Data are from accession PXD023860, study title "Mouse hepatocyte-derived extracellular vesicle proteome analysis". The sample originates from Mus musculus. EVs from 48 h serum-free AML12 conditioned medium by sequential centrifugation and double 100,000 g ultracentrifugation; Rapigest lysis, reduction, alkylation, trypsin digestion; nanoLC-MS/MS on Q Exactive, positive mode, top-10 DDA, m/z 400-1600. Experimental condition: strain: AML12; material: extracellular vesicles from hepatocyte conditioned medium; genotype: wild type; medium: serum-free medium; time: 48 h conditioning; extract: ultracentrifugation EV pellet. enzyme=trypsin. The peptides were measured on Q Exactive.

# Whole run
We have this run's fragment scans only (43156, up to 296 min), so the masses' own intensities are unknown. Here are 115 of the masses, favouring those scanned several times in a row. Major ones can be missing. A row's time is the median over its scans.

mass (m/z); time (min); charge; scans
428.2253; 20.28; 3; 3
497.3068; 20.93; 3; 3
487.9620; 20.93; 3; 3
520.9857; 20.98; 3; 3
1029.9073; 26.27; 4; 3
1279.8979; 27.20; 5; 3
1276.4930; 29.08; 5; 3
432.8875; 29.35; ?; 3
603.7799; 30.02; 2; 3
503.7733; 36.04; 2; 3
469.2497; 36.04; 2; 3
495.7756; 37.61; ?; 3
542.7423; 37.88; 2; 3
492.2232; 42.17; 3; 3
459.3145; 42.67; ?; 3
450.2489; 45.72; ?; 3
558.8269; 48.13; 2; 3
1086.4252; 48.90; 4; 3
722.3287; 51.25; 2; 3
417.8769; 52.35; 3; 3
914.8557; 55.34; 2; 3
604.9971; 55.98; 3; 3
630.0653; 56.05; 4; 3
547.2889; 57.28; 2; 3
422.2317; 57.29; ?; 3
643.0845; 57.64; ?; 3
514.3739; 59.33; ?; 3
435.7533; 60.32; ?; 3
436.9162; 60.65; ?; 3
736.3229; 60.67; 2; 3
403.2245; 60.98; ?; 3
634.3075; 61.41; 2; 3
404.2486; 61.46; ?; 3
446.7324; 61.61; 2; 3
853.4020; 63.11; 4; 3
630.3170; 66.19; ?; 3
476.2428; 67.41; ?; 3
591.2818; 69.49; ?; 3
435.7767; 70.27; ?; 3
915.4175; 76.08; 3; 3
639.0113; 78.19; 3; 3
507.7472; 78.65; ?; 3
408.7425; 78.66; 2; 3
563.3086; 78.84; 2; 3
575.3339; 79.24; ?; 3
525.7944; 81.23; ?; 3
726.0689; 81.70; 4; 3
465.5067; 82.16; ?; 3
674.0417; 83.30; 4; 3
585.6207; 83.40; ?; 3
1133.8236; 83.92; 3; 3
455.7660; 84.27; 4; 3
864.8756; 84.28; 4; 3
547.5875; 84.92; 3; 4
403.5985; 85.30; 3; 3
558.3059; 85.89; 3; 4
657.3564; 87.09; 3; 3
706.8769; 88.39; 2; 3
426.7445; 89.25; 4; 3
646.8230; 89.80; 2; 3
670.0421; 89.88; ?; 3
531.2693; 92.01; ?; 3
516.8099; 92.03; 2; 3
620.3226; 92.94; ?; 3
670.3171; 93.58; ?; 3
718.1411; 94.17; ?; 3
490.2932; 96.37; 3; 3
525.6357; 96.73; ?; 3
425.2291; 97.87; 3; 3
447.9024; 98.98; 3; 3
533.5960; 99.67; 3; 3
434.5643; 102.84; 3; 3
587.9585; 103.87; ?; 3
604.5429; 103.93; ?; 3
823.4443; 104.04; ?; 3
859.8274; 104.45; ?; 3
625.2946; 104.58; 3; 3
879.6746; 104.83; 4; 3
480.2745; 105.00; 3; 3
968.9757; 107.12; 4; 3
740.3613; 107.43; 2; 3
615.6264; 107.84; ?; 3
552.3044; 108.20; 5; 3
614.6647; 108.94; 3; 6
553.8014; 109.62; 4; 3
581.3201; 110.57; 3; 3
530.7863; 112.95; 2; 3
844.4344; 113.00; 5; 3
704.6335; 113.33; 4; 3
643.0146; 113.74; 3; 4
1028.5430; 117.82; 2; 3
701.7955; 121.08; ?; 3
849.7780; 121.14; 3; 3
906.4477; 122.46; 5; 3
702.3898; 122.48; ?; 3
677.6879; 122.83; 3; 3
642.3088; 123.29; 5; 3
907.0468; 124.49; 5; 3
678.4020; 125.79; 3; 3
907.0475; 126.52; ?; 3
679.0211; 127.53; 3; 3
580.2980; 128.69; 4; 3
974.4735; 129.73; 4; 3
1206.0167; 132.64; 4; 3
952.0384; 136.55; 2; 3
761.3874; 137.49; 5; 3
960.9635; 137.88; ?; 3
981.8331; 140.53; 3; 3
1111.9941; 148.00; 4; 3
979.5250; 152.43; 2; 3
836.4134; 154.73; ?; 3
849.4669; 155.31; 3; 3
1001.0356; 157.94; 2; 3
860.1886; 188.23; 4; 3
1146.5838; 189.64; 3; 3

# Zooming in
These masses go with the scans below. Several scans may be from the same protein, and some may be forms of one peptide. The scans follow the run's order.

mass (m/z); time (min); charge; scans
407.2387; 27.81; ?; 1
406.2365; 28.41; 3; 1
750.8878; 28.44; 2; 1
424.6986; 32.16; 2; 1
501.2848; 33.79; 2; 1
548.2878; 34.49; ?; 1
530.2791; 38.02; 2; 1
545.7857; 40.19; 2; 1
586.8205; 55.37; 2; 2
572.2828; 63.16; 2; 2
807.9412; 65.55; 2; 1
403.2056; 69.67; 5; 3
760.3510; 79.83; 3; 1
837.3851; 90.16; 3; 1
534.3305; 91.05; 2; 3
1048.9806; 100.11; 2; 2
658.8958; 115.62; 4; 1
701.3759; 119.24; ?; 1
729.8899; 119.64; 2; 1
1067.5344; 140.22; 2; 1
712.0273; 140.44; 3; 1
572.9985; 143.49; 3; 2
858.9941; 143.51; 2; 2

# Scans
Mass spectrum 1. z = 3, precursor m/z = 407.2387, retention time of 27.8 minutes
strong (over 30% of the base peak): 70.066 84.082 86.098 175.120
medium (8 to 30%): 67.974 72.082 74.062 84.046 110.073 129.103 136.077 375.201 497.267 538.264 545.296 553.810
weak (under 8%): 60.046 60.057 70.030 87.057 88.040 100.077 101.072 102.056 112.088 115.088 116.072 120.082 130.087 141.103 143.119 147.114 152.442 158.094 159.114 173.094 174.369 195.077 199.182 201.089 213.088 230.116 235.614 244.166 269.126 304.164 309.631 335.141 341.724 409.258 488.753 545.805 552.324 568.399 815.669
Suggested sequence: LLRKGNYAER
Est. probability: 0.99
Close rivals: none close
From: Histone H2A.J (H2aj, Q8R1M2) (or a close relative)
Fragment matches:
mz,ion
84.046,E-H2O immonium
84.082,K-NH3 immonium
86.098,L/I immonium
87.057,N immonium
102.056,E immonium
112.088,R-NH3 immonium
136.077,Y immonium
158.094,y1-NH3
173.094,internal-AE-CO
175.120,y1
199.182,a2
201.089,internal-AE
304.164,y2
341.724,b6²⁺
375.201,y3
488.753,y8-NH3²⁺
497.267,y8²⁺
538.264,y4
545.296,y9-NH3²⁺
553.810,y9²⁺
568.399,b5

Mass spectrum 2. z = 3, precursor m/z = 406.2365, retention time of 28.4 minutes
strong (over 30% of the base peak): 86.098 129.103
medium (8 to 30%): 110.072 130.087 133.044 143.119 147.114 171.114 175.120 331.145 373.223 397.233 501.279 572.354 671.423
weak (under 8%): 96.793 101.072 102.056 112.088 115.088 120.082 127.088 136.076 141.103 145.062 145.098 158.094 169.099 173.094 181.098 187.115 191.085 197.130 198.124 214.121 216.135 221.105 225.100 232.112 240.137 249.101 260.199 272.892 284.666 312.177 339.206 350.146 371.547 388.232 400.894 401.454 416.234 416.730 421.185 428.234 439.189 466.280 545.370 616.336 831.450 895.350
Suggested sequence: SKGLC(cam)VAKPTR
Est. probability: 0.95
Close rivals: none close
From: Complement C4-B (C4b, P01029) (or a close relative)
Fragment matches:
mz,ion
86.098,L/I immonium
112.088,R-NH3 immonium
133.044,C(cam) immonium
158.094,y1-NH3
175.120,y1
187.115,y3²⁺
198.124,b2-H2O
216.135,b2
331.145,internal-GLC(cam)
373.223,y3
416.234,y7²⁺
501.279,y9²⁺
572.354,y5
671.423,y6
831.450,y7

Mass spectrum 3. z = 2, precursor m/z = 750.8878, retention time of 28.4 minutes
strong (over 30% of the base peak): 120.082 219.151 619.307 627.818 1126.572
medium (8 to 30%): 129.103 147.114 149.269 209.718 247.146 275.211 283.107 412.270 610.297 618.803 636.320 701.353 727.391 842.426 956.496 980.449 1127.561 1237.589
Suggested sequence: VFQGNLDNNSHKK
Est. probability: 0.99
Close rivals: none close
From: Lactadherin (Mfge8, P21956)
Fragment matches:
mz,ion
120.082,F immonium
129.103,y1-H2O
147.114,y1
219.151,a2
247.146,b2
275.211,y2
412.270,y3
619.307,y11-NH3²⁺
627.818,y11²⁺
701.353,y12²⁺
727.391,y6
842.426,y7
1126.572,y10

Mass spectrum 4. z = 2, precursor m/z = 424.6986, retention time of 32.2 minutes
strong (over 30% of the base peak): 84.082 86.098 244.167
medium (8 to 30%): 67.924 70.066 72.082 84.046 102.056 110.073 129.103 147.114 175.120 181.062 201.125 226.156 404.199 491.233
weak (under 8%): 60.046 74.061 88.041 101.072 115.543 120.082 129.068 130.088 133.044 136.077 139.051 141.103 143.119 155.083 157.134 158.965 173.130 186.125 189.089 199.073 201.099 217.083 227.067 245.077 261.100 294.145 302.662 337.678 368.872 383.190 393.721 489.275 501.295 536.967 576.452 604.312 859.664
Suggested sequence: EDLSC(cam)PK
Est. probability: 0.98
Close rivals: none close
From: Complement C4-B (C4b, P01029) (or a close relative)
Fragment matches:
mz,ion
60.046,S immonium
70.066,P immonium
84.046,E-H2O immonium
84.082,K-NH3 immonium
86.098,L/I immonium
88.041,D immonium
102.056,a1
129.103,y1-H2O
130.088,y1-NH3
133.044,C(cam) immonium
147.114,y1
173.130,internal-LS-CO
201.125,internal-LS
217.083,a2
226.156,y2-H2O
227.067,b2-H2O
244.167,y2
245.077,b2
294.145,y5-NH3²⁺
302.662,y5²⁺
404.199,y3
491.233,y4
604.312,y5

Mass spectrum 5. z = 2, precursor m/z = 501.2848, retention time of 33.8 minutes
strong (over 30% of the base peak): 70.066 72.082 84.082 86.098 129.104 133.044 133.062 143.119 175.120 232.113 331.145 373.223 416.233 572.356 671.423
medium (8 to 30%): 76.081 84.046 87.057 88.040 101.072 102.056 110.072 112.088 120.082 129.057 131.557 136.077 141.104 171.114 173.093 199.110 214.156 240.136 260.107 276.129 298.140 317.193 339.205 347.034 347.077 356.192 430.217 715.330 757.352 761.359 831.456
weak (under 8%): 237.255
Against scan 2, the neutral mass is about 215.13 Da lighter. Shared peaks include scan 2's y1, y3, y5, y6, y7 and y7²⁺.
Suggested sequence: GLC(cam)VAKPTR
Est. probability: 0.99
Close rivals: none close
From: Complement C4-B (C4b, P01029) (or a close relative)
Fragment matches:
mz,ion
70.066,P immonium
72.082,V immonium
84.082,K-NH3 immonium
86.098,L/I immonium
112.088,R-NH3 immonium
133.044,C(cam) immonium
143.119,a2
171.114,b2
175.120,y1
199.110,internal-PT
232.113,internal-C(cam)V-CO
260.107,internal-C(cam)V
331.145,b3
356.192,y3-NH3
373.223,y3
416.233,y7²⁺
430.217,b4
572.356,y5
671.423,y6
831.456,y7

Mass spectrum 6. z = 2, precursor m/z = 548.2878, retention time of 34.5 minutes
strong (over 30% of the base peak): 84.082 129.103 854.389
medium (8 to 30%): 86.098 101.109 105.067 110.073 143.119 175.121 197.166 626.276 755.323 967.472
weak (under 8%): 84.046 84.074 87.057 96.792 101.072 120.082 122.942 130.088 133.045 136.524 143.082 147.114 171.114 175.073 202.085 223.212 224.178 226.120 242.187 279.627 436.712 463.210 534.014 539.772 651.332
Suggested sequence: KLVEYC(cam)QR
Est. probability: 0.99
Close rivals: none close
From: Cytosolic 10-formyltetrahydrofolate dehydrogenase (Aldh1l1, Q8R0Y6)
Fragment matches:
mz,ion
84.046,E-H2O immonium
84.082,K-NH3 immonium
86.098,L/I immonium
101.072,Q immonium
101.109,a1
133.045,C(cam) immonium
175.121,y1
224.178,b2-H2O
242.187,b2
463.210,y3
539.772,precursor-NH3²⁺
626.276,y4
755.323,y5
854.389,y6
967.472,y7

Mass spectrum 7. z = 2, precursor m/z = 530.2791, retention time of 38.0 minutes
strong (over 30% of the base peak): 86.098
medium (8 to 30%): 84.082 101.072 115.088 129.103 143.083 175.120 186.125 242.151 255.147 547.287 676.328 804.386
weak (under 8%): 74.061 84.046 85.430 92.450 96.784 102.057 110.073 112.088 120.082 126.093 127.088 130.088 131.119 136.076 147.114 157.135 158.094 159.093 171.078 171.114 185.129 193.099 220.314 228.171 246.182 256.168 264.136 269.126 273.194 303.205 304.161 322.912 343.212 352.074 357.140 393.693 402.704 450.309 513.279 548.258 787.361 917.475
Suggested sequence: AAIQESGVER
Est. probability: 0.99
Close rivals: none close
From: Proteasome subunit beta type-6 (Psmb6, Q60692)
Fragment matches:
mz,ion
84.046,E-H2O immonium
86.098,L/I immonium
101.072,Q immonium
102.057,E immonium
112.088,R-NH3 immonium
115.088,a2
143.083,b2
157.135,internal-AI-CO
158.094,y1-NH3
175.120,y1
185.129,internal-AI
228.171,a3
242.151,internal-IQ
256.168,b3
304.161,y2
393.693,y7-H2O²⁺
402.704,y7²⁺
547.287,y5
676.328,y6
787.361,y7-NH3
804.386,y7
917.475,y8

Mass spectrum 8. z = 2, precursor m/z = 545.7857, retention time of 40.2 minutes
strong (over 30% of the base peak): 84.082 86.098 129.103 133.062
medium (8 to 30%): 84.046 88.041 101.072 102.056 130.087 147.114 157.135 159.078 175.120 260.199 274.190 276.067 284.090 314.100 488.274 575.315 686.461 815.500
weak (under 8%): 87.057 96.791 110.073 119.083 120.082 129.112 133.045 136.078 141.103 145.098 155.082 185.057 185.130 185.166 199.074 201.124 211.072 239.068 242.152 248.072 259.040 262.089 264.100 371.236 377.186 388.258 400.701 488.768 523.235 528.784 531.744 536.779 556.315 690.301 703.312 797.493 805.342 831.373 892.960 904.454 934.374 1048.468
Suggested sequence: DC(cam)EGKLQLK
Est. probability: 0.99
Close rivals: none close
From: Complement C4-B (C4b, P01029) (or a close relative)
Fragment matches:
mz,ion
84.046,E-H2O immonium
84.082,K-NH3 immonium
86.098,L/I immonium
88.041,a1
101.072,Q immonium
102.056,E immonium
129.103,y1-H2O
130.087,y1-NH3
133.045,C(cam) immonium
147.114,y1
248.072,a2
260.199,y2
276.067,b2
371.236,y3-NH3
388.258,y3
488.274,y8²⁺
536.779,precursor-H2O²⁺
686.461,y6
703.312,b6
797.493,y7-H2O
815.500,y7
831.373,b7

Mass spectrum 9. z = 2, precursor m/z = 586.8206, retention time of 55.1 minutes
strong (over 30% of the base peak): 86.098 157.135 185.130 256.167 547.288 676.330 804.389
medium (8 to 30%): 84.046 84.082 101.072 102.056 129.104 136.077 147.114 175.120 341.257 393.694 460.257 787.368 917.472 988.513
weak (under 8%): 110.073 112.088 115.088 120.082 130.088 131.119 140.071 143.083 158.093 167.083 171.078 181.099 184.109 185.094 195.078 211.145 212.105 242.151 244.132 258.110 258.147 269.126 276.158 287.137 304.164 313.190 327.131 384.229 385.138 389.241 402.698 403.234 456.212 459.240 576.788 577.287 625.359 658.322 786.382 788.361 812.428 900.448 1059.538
Compared with scan 7, this peptide measures about 113.08 Da heavier. Shared peaks include that scan's y1, y2, y5, y6, y7, y7²⁺ and y8. Shifted by that mass: scan 7's b2 to 256.167 (b3 here).
Suggested sequence: LAAIQESGVER
Est. probability: 0.99
Close rivals: none close
From: Proteasome subunit beta type-6 (Psmb6, Q60692)
Fragment matches:
mz,ion
84.046,E-H2O immonium
86.098,L/I immonium
101.072,Q immonium
102.056,E immonium
112.088,R-NH3 immonium
115.088,internal-AA-CO
143.083,internal-AA
157.135,a2
158.093,y1-NH3
175.120,y1
185.130,b2
242.151,internal-IQ
244.132,internal-SGV
256.167,b3
258.110,internal-QE
287.137,y2-NH3
304.164,y2
313.190,internal-AIQ
384.229,internal-AAIQ
393.694,y7-H2O²⁺
402.698,y7²⁺
403.234,y3
459.240,y8²⁺
460.257,y4
547.288,y5
658.322,y6-H2O
676.330,y6
786.382,y7-H2O
787.368,y7-NH3
804.389,y7
900.448,y8-NH3
917.472,y8
988.513,y9

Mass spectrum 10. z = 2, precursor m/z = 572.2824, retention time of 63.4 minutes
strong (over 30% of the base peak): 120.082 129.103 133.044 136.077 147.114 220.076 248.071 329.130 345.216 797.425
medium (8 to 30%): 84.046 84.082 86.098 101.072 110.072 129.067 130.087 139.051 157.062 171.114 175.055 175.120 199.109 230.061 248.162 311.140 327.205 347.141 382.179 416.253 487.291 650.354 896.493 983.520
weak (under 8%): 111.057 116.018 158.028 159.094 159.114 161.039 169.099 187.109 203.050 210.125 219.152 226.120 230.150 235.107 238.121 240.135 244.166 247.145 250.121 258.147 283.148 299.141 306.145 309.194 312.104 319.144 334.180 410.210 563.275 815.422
Suggested sequence: C(cam)SVFYAAPTK
Est. probability: 0.99
Close rivals: none close
From: Complement C4-B (C4b, P01029) (or a close relative)
Fragment matches:
mz,ion
84.082,K-NH3 immonium
120.082,F immonium
129.103,y1-H2O
130.087,y1-NH3
133.044,a1
136.077,Y immonium
147.114,y1
159.114,internal-SV-CO
169.099,internal-AP
171.114,internal-PT-CO
187.109,internal-SV
199.109,internal-PT
219.152,internal-VF-CO
220.076,a2
230.061,b2-H2O
230.150,y2-H2O
235.107,internal-YA
240.135,internal-AAP
247.145,internal-VF
248.071,b2
248.162,y2
283.148,internal-FY-CO
306.145,internal-YAA
311.140,internal-FY
319.144,a3
327.205,y3-H2O
329.130,b3-H2O
334.180,internal-SVF
345.216,y3
347.141,b3
382.179,internal-FYA
410.210,internal-VFY
416.253,y4
487.291,y5
563.275,precursor-H2O²⁺
650.354,y6
797.425,y7
896.493,y8
983.520,y9

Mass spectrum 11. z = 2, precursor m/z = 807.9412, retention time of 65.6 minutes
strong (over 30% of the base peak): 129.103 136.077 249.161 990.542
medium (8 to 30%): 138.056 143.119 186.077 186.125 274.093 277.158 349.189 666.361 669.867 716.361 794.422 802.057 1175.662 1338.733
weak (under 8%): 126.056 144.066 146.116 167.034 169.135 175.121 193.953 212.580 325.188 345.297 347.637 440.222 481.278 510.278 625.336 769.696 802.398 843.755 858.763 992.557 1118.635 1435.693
Suggested sequence: YIYGKPVQGVAYTR
Est. probability: 0.99
Close rivals: none close
From: Complement C4-B (C4b, P01029) (or a close relative)
Fragment matches:
mz,ion
136.077,Y immonium
175.121,y1
186.125,internal-GK
249.161,a2
277.158,b2
325.188,internal-PVQ
349.189,internal-YGK
440.222,b3
481.278,internal-PVQGV
510.278,y4
625.336,b5
666.361,y6
669.867,y12²⁺
794.422,y7
990.542,y9
1118.635,y10
1175.662,y11
1338.733,y12

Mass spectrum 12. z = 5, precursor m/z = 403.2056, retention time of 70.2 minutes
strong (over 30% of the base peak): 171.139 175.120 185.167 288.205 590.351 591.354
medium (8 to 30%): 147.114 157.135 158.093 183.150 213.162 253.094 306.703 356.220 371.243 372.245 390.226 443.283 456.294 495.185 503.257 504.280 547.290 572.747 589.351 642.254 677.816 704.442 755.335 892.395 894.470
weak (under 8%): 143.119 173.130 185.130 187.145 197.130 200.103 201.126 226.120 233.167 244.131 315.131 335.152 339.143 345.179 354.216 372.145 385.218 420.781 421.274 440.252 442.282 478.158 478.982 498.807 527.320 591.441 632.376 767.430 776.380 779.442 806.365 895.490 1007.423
Suggested sequence: VTDKLTPIHDHIFC(cam)C(cam)R
Est. probability: 0.99
Close rivals: none close
From: Proteasome subunit beta type-6 (Psmb6, Q60692)
Fragment matches:
mz,ion
158.093,y1-NH3
173.130,a2
175.120,y1
201.126,b2
335.152,y2
345.179,internal-TDK
478.158,y3-NH3
495.185,y3
572.747,y8²⁺
642.254,y4
677.816,y10²⁺
755.335,y5
892.395,y6
1007.423,y7

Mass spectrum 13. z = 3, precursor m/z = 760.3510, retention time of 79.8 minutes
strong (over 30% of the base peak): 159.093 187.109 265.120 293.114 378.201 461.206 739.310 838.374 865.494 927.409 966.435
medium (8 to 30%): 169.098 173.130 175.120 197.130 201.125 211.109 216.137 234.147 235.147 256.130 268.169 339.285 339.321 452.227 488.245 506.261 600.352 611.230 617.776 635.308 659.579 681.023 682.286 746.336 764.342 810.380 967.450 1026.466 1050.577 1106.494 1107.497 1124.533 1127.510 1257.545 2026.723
Suggested sequence: (cam)-VAHSDDGVQWTVYEEQGSSK
Est. probability: 0.55
Close rivals: VAH(cam)SDDGVQWTVYEEQGSSK (0.15)
From: Lactadherin (Mfge8, P21956), if the peptide is right
Fragment matches for the first candidate:
mz,ion
159.093,W immonium
173.130,internal-TV-CO
201.125,internal-TV
216.137,y2-H2O
234.147,y2
265.120,internal-YE-CO
293.114,internal-YE
378.201,y4
452.227,b4
488.245,y5-H2O
506.261,y5
635.308,y6
682.286,b6
739.310,b7
746.336,y7-H2O
764.342,y7
810.380,a8
838.374,b8
927.409,y8
966.435,b9
1026.466,y9
1127.510,y10

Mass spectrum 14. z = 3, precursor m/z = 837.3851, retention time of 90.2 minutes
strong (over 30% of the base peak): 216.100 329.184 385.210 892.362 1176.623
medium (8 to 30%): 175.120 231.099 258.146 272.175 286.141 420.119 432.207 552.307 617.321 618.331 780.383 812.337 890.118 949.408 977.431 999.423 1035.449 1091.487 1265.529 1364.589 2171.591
Suggested sequence: SQLLATLC(cam)SGDVC(cam)QC(cam)AEGKC(cam)PR
Est. probability: 0.99
Close rivals: none close
From: Complement C4-B (C4b, P01029) (or a close relative)
Fragment matches:
mz,ion
175.120,y1
216.100,b2
272.175,y2
329.184,b3
420.119,internal-C(cam)SGD
432.207,y3
617.321,y5
812.337,y14²⁺
892.362,y15²⁺
977.431,y8
999.423,y17²⁺
1091.487,y19²⁺
1265.529,y10
1364.589,y11

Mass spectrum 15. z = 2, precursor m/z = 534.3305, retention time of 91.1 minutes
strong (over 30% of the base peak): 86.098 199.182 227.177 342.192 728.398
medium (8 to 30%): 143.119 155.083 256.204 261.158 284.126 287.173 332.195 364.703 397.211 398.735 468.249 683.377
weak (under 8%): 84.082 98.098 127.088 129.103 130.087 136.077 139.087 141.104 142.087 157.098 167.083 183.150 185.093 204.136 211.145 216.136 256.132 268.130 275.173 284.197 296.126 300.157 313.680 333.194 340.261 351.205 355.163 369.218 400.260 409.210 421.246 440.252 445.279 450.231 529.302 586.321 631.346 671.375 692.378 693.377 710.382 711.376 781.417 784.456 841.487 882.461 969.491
Suggested sequence: unidentified

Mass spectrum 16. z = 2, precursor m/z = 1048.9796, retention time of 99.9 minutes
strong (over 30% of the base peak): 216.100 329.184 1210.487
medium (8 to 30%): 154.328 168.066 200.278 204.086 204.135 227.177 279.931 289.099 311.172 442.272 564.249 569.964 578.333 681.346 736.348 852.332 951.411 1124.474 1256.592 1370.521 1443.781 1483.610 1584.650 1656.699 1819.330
Relative to scan 14, this peptide measures about 413.19 Da lighter. Shared peaks include scan 14's b2 and b3. Moved by the same mass: that scan's y5 to 204.135 (y2 here), y8 to 564.249 (y5 here), y10 to 852.332 (y7 here), y11 to 951.411 (y8 here).
Suggested sequence: SQLLATLC(cam)SGDVC(cam)QC(cam)AEGK
Est. probability: 0.99
Close rivals: none close
From: Complement C4-B (C4b, P01029) (or a close relative)
Fragment matches:
mz,ion
204.135,y2
216.100,b2
227.177,internal-LL
289.099,internal-C(cam)Q
311.172,b3-H2O
329.184,b3
442.272,b4
564.249,y5
852.332,y7
951.411,y8
1210.487,y11
1370.521,y12
1483.610,y13
1584.650,y14

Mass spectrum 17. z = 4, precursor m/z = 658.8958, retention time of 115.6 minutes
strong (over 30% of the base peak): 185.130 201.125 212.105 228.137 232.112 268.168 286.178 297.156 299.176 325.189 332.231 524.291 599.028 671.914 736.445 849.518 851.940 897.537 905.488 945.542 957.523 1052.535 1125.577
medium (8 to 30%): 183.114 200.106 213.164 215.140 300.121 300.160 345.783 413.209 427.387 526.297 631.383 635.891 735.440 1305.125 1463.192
Suggested sequence: VTIAQGGVLPNIQAVLLPKKTESQK
Est. probability: 0.60
Close rivals: none close
From: Histone H2A.J (H2aj, Q8R1M2), if the peptide is right
Fragment matches:
mz,ion
183.114,b2-H2O
201.125,b2
268.168,internal-TIA-H2O
286.178,internal-TIA
325.189,internal-LPN
635.891,y11²⁺
735.440,y13²⁺
897.537,y16²⁺
945.542,y8

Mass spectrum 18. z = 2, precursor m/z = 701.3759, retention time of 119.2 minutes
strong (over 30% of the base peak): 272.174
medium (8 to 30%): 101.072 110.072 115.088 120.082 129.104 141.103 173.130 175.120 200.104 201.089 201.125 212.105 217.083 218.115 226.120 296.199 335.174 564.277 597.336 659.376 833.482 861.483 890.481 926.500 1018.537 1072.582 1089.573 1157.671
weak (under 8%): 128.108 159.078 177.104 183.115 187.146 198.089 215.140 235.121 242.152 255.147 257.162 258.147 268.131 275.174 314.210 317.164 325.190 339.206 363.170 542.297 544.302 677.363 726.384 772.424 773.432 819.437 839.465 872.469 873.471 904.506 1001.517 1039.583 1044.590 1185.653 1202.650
Suggested sequence: GTGFLSIEPLDPR
Est. probability: 0.99
Close rivals: none close
From: Complement C4-B (C4b, P01029) (or a close relative)
Fragment matches:
mz,ion
120.082,F immonium
159.078,b2
175.120,y1
198.089,b3-H2O
255.147,y2-NH3
272.174,y2
296.199,internal-LSI-H2O
314.210,internal-LSI
335.174,a4
363.170,b4
597.336,y5
726.384,y6
839.465,y7
926.500,y8
1039.583,y9

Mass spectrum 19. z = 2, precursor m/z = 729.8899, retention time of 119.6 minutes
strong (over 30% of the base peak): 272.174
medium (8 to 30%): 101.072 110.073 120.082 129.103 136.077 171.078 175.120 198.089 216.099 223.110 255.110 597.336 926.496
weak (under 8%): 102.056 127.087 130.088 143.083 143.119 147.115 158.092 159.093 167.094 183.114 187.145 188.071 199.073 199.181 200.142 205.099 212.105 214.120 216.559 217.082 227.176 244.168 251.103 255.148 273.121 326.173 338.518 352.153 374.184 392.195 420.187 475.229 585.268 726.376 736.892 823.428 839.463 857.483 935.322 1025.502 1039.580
Against scan 18, this peptide measures about 57.03 Da heavier. The peaks in common include scan 18's y1, y2, y5, y6, y7, y8 and y9. Moved by the same mass: that scan's b2 to 216.099, b4 to 420.187.
Suggested sequence: (cam)-GTGFLSIEPLDPR
Est. probability: 0.70
Close rivals: none close
From: Complement C4-B (C4b, P01029) (or a close relative), if the peptide is right
Fragment matches:
mz,ion
102.056,E immonium
120.082,F immonium
158.092,y1-NH3
175.120,y1
198.089,b2-H2O
205.099,internal-GF
216.099,b2
255.110,b3-H2O
255.148,y2-NH3
272.174,y2
273.121,b3
326.173,internal-PLD
392.195,a4
420.187,b4
597.336,y5
726.376,y6
839.463,y7
926.496,y8
1039.580,y9

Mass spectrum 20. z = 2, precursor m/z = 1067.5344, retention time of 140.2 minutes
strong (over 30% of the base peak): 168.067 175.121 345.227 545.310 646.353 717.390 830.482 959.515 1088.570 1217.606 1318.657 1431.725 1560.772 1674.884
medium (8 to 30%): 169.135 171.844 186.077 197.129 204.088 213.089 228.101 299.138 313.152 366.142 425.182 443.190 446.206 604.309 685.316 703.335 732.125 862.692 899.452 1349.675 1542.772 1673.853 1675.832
Suggested sequence: GSASSALELTEEELATAEAVR
Est. probability: 0.99
Close rivals: none close
From: Cytosolic 10-formyltetrahydrofolate dehydrogenase (Aldh1l1, Q8R0Y6)
Fragment matches:
mz,ion
175.121,y1
345.227,y3
443.190,b6-H2O
545.310,y5
646.353,y6
685.316,b8-H2O
703.335,b8
717.390,y7
830.482,y8
899.452,b10-H2O
959.515,y9
1088.570,y10
1217.606,y11
1318.657,y12
1431.725,y13
1542.772,y14-H2O
1560.772,y14
1673.853,y15

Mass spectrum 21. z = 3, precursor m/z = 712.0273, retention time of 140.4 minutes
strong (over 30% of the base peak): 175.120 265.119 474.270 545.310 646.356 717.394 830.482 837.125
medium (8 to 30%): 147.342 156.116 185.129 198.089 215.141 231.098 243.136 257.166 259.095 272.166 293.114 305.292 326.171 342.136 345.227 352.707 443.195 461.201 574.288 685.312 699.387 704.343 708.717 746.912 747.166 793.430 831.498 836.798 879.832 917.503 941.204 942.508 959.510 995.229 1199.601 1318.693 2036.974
Same neutral mass as scan 20, in a different charge state and at about the same time. Shared peaks include that scan's y1, y3, y5, y6, y7 and y8.
Suggested sequence: GSASSALELTEEELATAEAVR
Est. probability: 0.99
Close rivals: none close
From: Cytosolic 10-formyltetrahydrofolate dehydrogenase (Aldh1l1, Q8R0Y6)
Fragment matches:
mz,ion
175.120,y1
185.129,internal-AL
198.089,b3-H2O
215.141,internal-LT
231.098,internal-TE
243.136,internal-LE
257.166,y2-NH3
259.095,internal-EE
345.227,y3
443.195,b6-H2O
461.201,b6
474.270,y4
545.310,y5
574.288,b7
646.356,y6
699.387,y7-H2O
717.394,y7
830.482,y8
1199.601,y11-H2O

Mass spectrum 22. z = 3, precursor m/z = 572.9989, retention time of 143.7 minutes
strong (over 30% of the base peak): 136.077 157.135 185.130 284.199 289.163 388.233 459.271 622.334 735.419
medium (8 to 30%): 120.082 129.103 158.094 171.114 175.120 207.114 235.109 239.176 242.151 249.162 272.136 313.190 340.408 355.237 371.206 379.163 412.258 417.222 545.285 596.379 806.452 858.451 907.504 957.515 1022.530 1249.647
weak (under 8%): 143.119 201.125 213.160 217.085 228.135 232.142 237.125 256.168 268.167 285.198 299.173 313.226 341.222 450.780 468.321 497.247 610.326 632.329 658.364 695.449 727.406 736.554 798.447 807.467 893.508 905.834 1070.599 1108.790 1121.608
Suggested sequence: ALVALGAVDTALYAVGGR
Est. probability: 0.99
Close rivals: none close
From: a variant or close relative of Complement C4-B (C4b, P01029)
Fragment matches:
mz,ion
136.077,Y immonium
143.119,internal-VA-CO
157.135,a2
158.094,y1-NH3
171.114,internal-VA
175.120,y1
185.130,b2
207.114,internal-YA-CO
213.160,internal-LV
217.085,internal-DT
228.135,internal-GAV
232.142,y2
235.109,internal-YA
242.151,internal-ALG
272.136,y3-NH3
284.199,b3
289.163,y3
313.190,internal-ALGA
341.222,internal-VALG
355.237,b4
371.206,y4-NH3
388.233,y4
459.271,y5
468.321,b5
596.379,b7
622.334,y6
695.449,b8
735.419,y7
806.452,y8
893.508,b10-H2O
907.504,y9
1022.530,y10
1121.608,y11

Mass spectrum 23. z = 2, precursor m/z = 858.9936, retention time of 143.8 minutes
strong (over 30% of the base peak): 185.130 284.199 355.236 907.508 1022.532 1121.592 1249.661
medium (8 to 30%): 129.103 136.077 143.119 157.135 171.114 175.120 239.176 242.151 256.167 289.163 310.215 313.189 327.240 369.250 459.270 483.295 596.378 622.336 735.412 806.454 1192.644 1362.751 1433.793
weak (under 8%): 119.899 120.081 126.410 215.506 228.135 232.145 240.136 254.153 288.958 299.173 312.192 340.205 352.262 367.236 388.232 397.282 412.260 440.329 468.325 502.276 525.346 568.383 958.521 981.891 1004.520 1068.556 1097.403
Same neutral mass as scan 22, at another charge and at about the same time. Shared peaks include that scan's y4, y5, y6, y7, y8, y9, y10 and y11.
Suggested sequence: ALVALGAVDTALYAVGGR
Est. probability: 0.99
Close rivals: none close
From: a variant or close relative of Complement C4-B (C4b, P01029)
Fragment matches:
mz,ion
136.077,Y immonium
143.119,internal-VA-CO
157.135,a2
171.114,internal-VA
175.120,y1
185.130,b2
228.135,internal-GAV
232.145,y2
242.151,internal-ALG
284.199,b3
289.163,y3
313.189,internal-ALGA
327.240,a4
355.236,b4
388.232,y4
397.282,internal-LVAL
440.329,a5
459.270,y5
468.325,b5
525.346,b6
568.383,a7
596.378,b7
622.336,y6
735.412,y7
806.454,y8
907.508,y9
1004.520,y10-H2O
1022.532,y10
1121.592,y11
1192.644,y12
1249.661,y13
1362.751,y14
1433.793,y15

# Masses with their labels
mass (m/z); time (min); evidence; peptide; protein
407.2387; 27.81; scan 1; LLRKGNYAER; H2aj (or a close relative)
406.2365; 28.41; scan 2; SKGLC(cam)VAKPTR; C4b (or a close relative)
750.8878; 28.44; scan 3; VFQGNLDNNSHKK; Mfge8
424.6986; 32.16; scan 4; EDLSC(cam)PK; C4b (or a close relative)
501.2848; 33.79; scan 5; GLC(cam)VAKPTR; C4b (or a close relative)
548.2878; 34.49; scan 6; KLVEYC(cam)QR; Aldh1l1
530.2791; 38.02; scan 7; AAIQESGVER; Psmb6
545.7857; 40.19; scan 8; DC(cam)EGKLQLK; C4b (or a close relative)
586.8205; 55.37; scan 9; LAAIQESGVER; Psmb6
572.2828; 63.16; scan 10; C(cam)SVFYAAPTK; C4b (or a close relative)
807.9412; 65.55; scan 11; YIYGKPVQGVAYTR; C4b (or a close relative)
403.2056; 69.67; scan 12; VTDKLTPIHDHIFC(cam)C(cam)R; Psmb6
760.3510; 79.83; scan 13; (cam)-VAHSDDGVQWTVYEEQGSSK (uncertain); Mfge8, if the peptide is right
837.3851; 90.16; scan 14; SQLLATLC(cam)SGDVC(cam)QC(cam)AEGKC(cam)PR; C4b (or a close relative)
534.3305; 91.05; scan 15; unlabelled; -
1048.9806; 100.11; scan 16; SQLLATLC(cam)SGDVC(cam)QC(cam)AEGK; C4b (or a close relative)
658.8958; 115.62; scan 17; VTIAQGGVLPNIQAVLLPKKTESQK (uncertain); H2aj, if the peptide is right
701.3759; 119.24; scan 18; GTGFLSIEPLDPR; C4b (or a close relative)
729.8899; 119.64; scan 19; (cam)-GTGFLSIEPLDPR (uncertain); C4b (or a close relative), if the peptide is right
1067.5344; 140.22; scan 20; GSASSALELTEEELATAEAVR; Aldh1l1
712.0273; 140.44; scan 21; GSASSALELTEEELATAEAVR; Aldh1l1
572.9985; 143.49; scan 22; ALVALGAVDTALYAVGGR; a variant or close relative of C4b
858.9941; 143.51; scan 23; ALVALGAVDTALYAVGGR; a variant or close relative of C4b

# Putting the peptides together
- Scans 2, 4, 5, 8, 10, 11, 14, 16, 18, 22 and 23: 10 peptides of Complement C4-B (C4b, P01029) or of its close relatives. Scan 19 may belong here too.
- Scans 6, 20 and 21: 2 peptides of Cytosolic 10-formyltetrahydrofolate dehydrogenase (Aldh1l1, Q8R0Y6). These scans cover residues 308-328 and 757-764 of its 902 residues.
- Scans 7, 9 and 12: 3 peptides of Proteasome subunit beta type-6 (Psmb6, Q60692). These scans cover residues 63-78 and 209-219 of its 238 residues.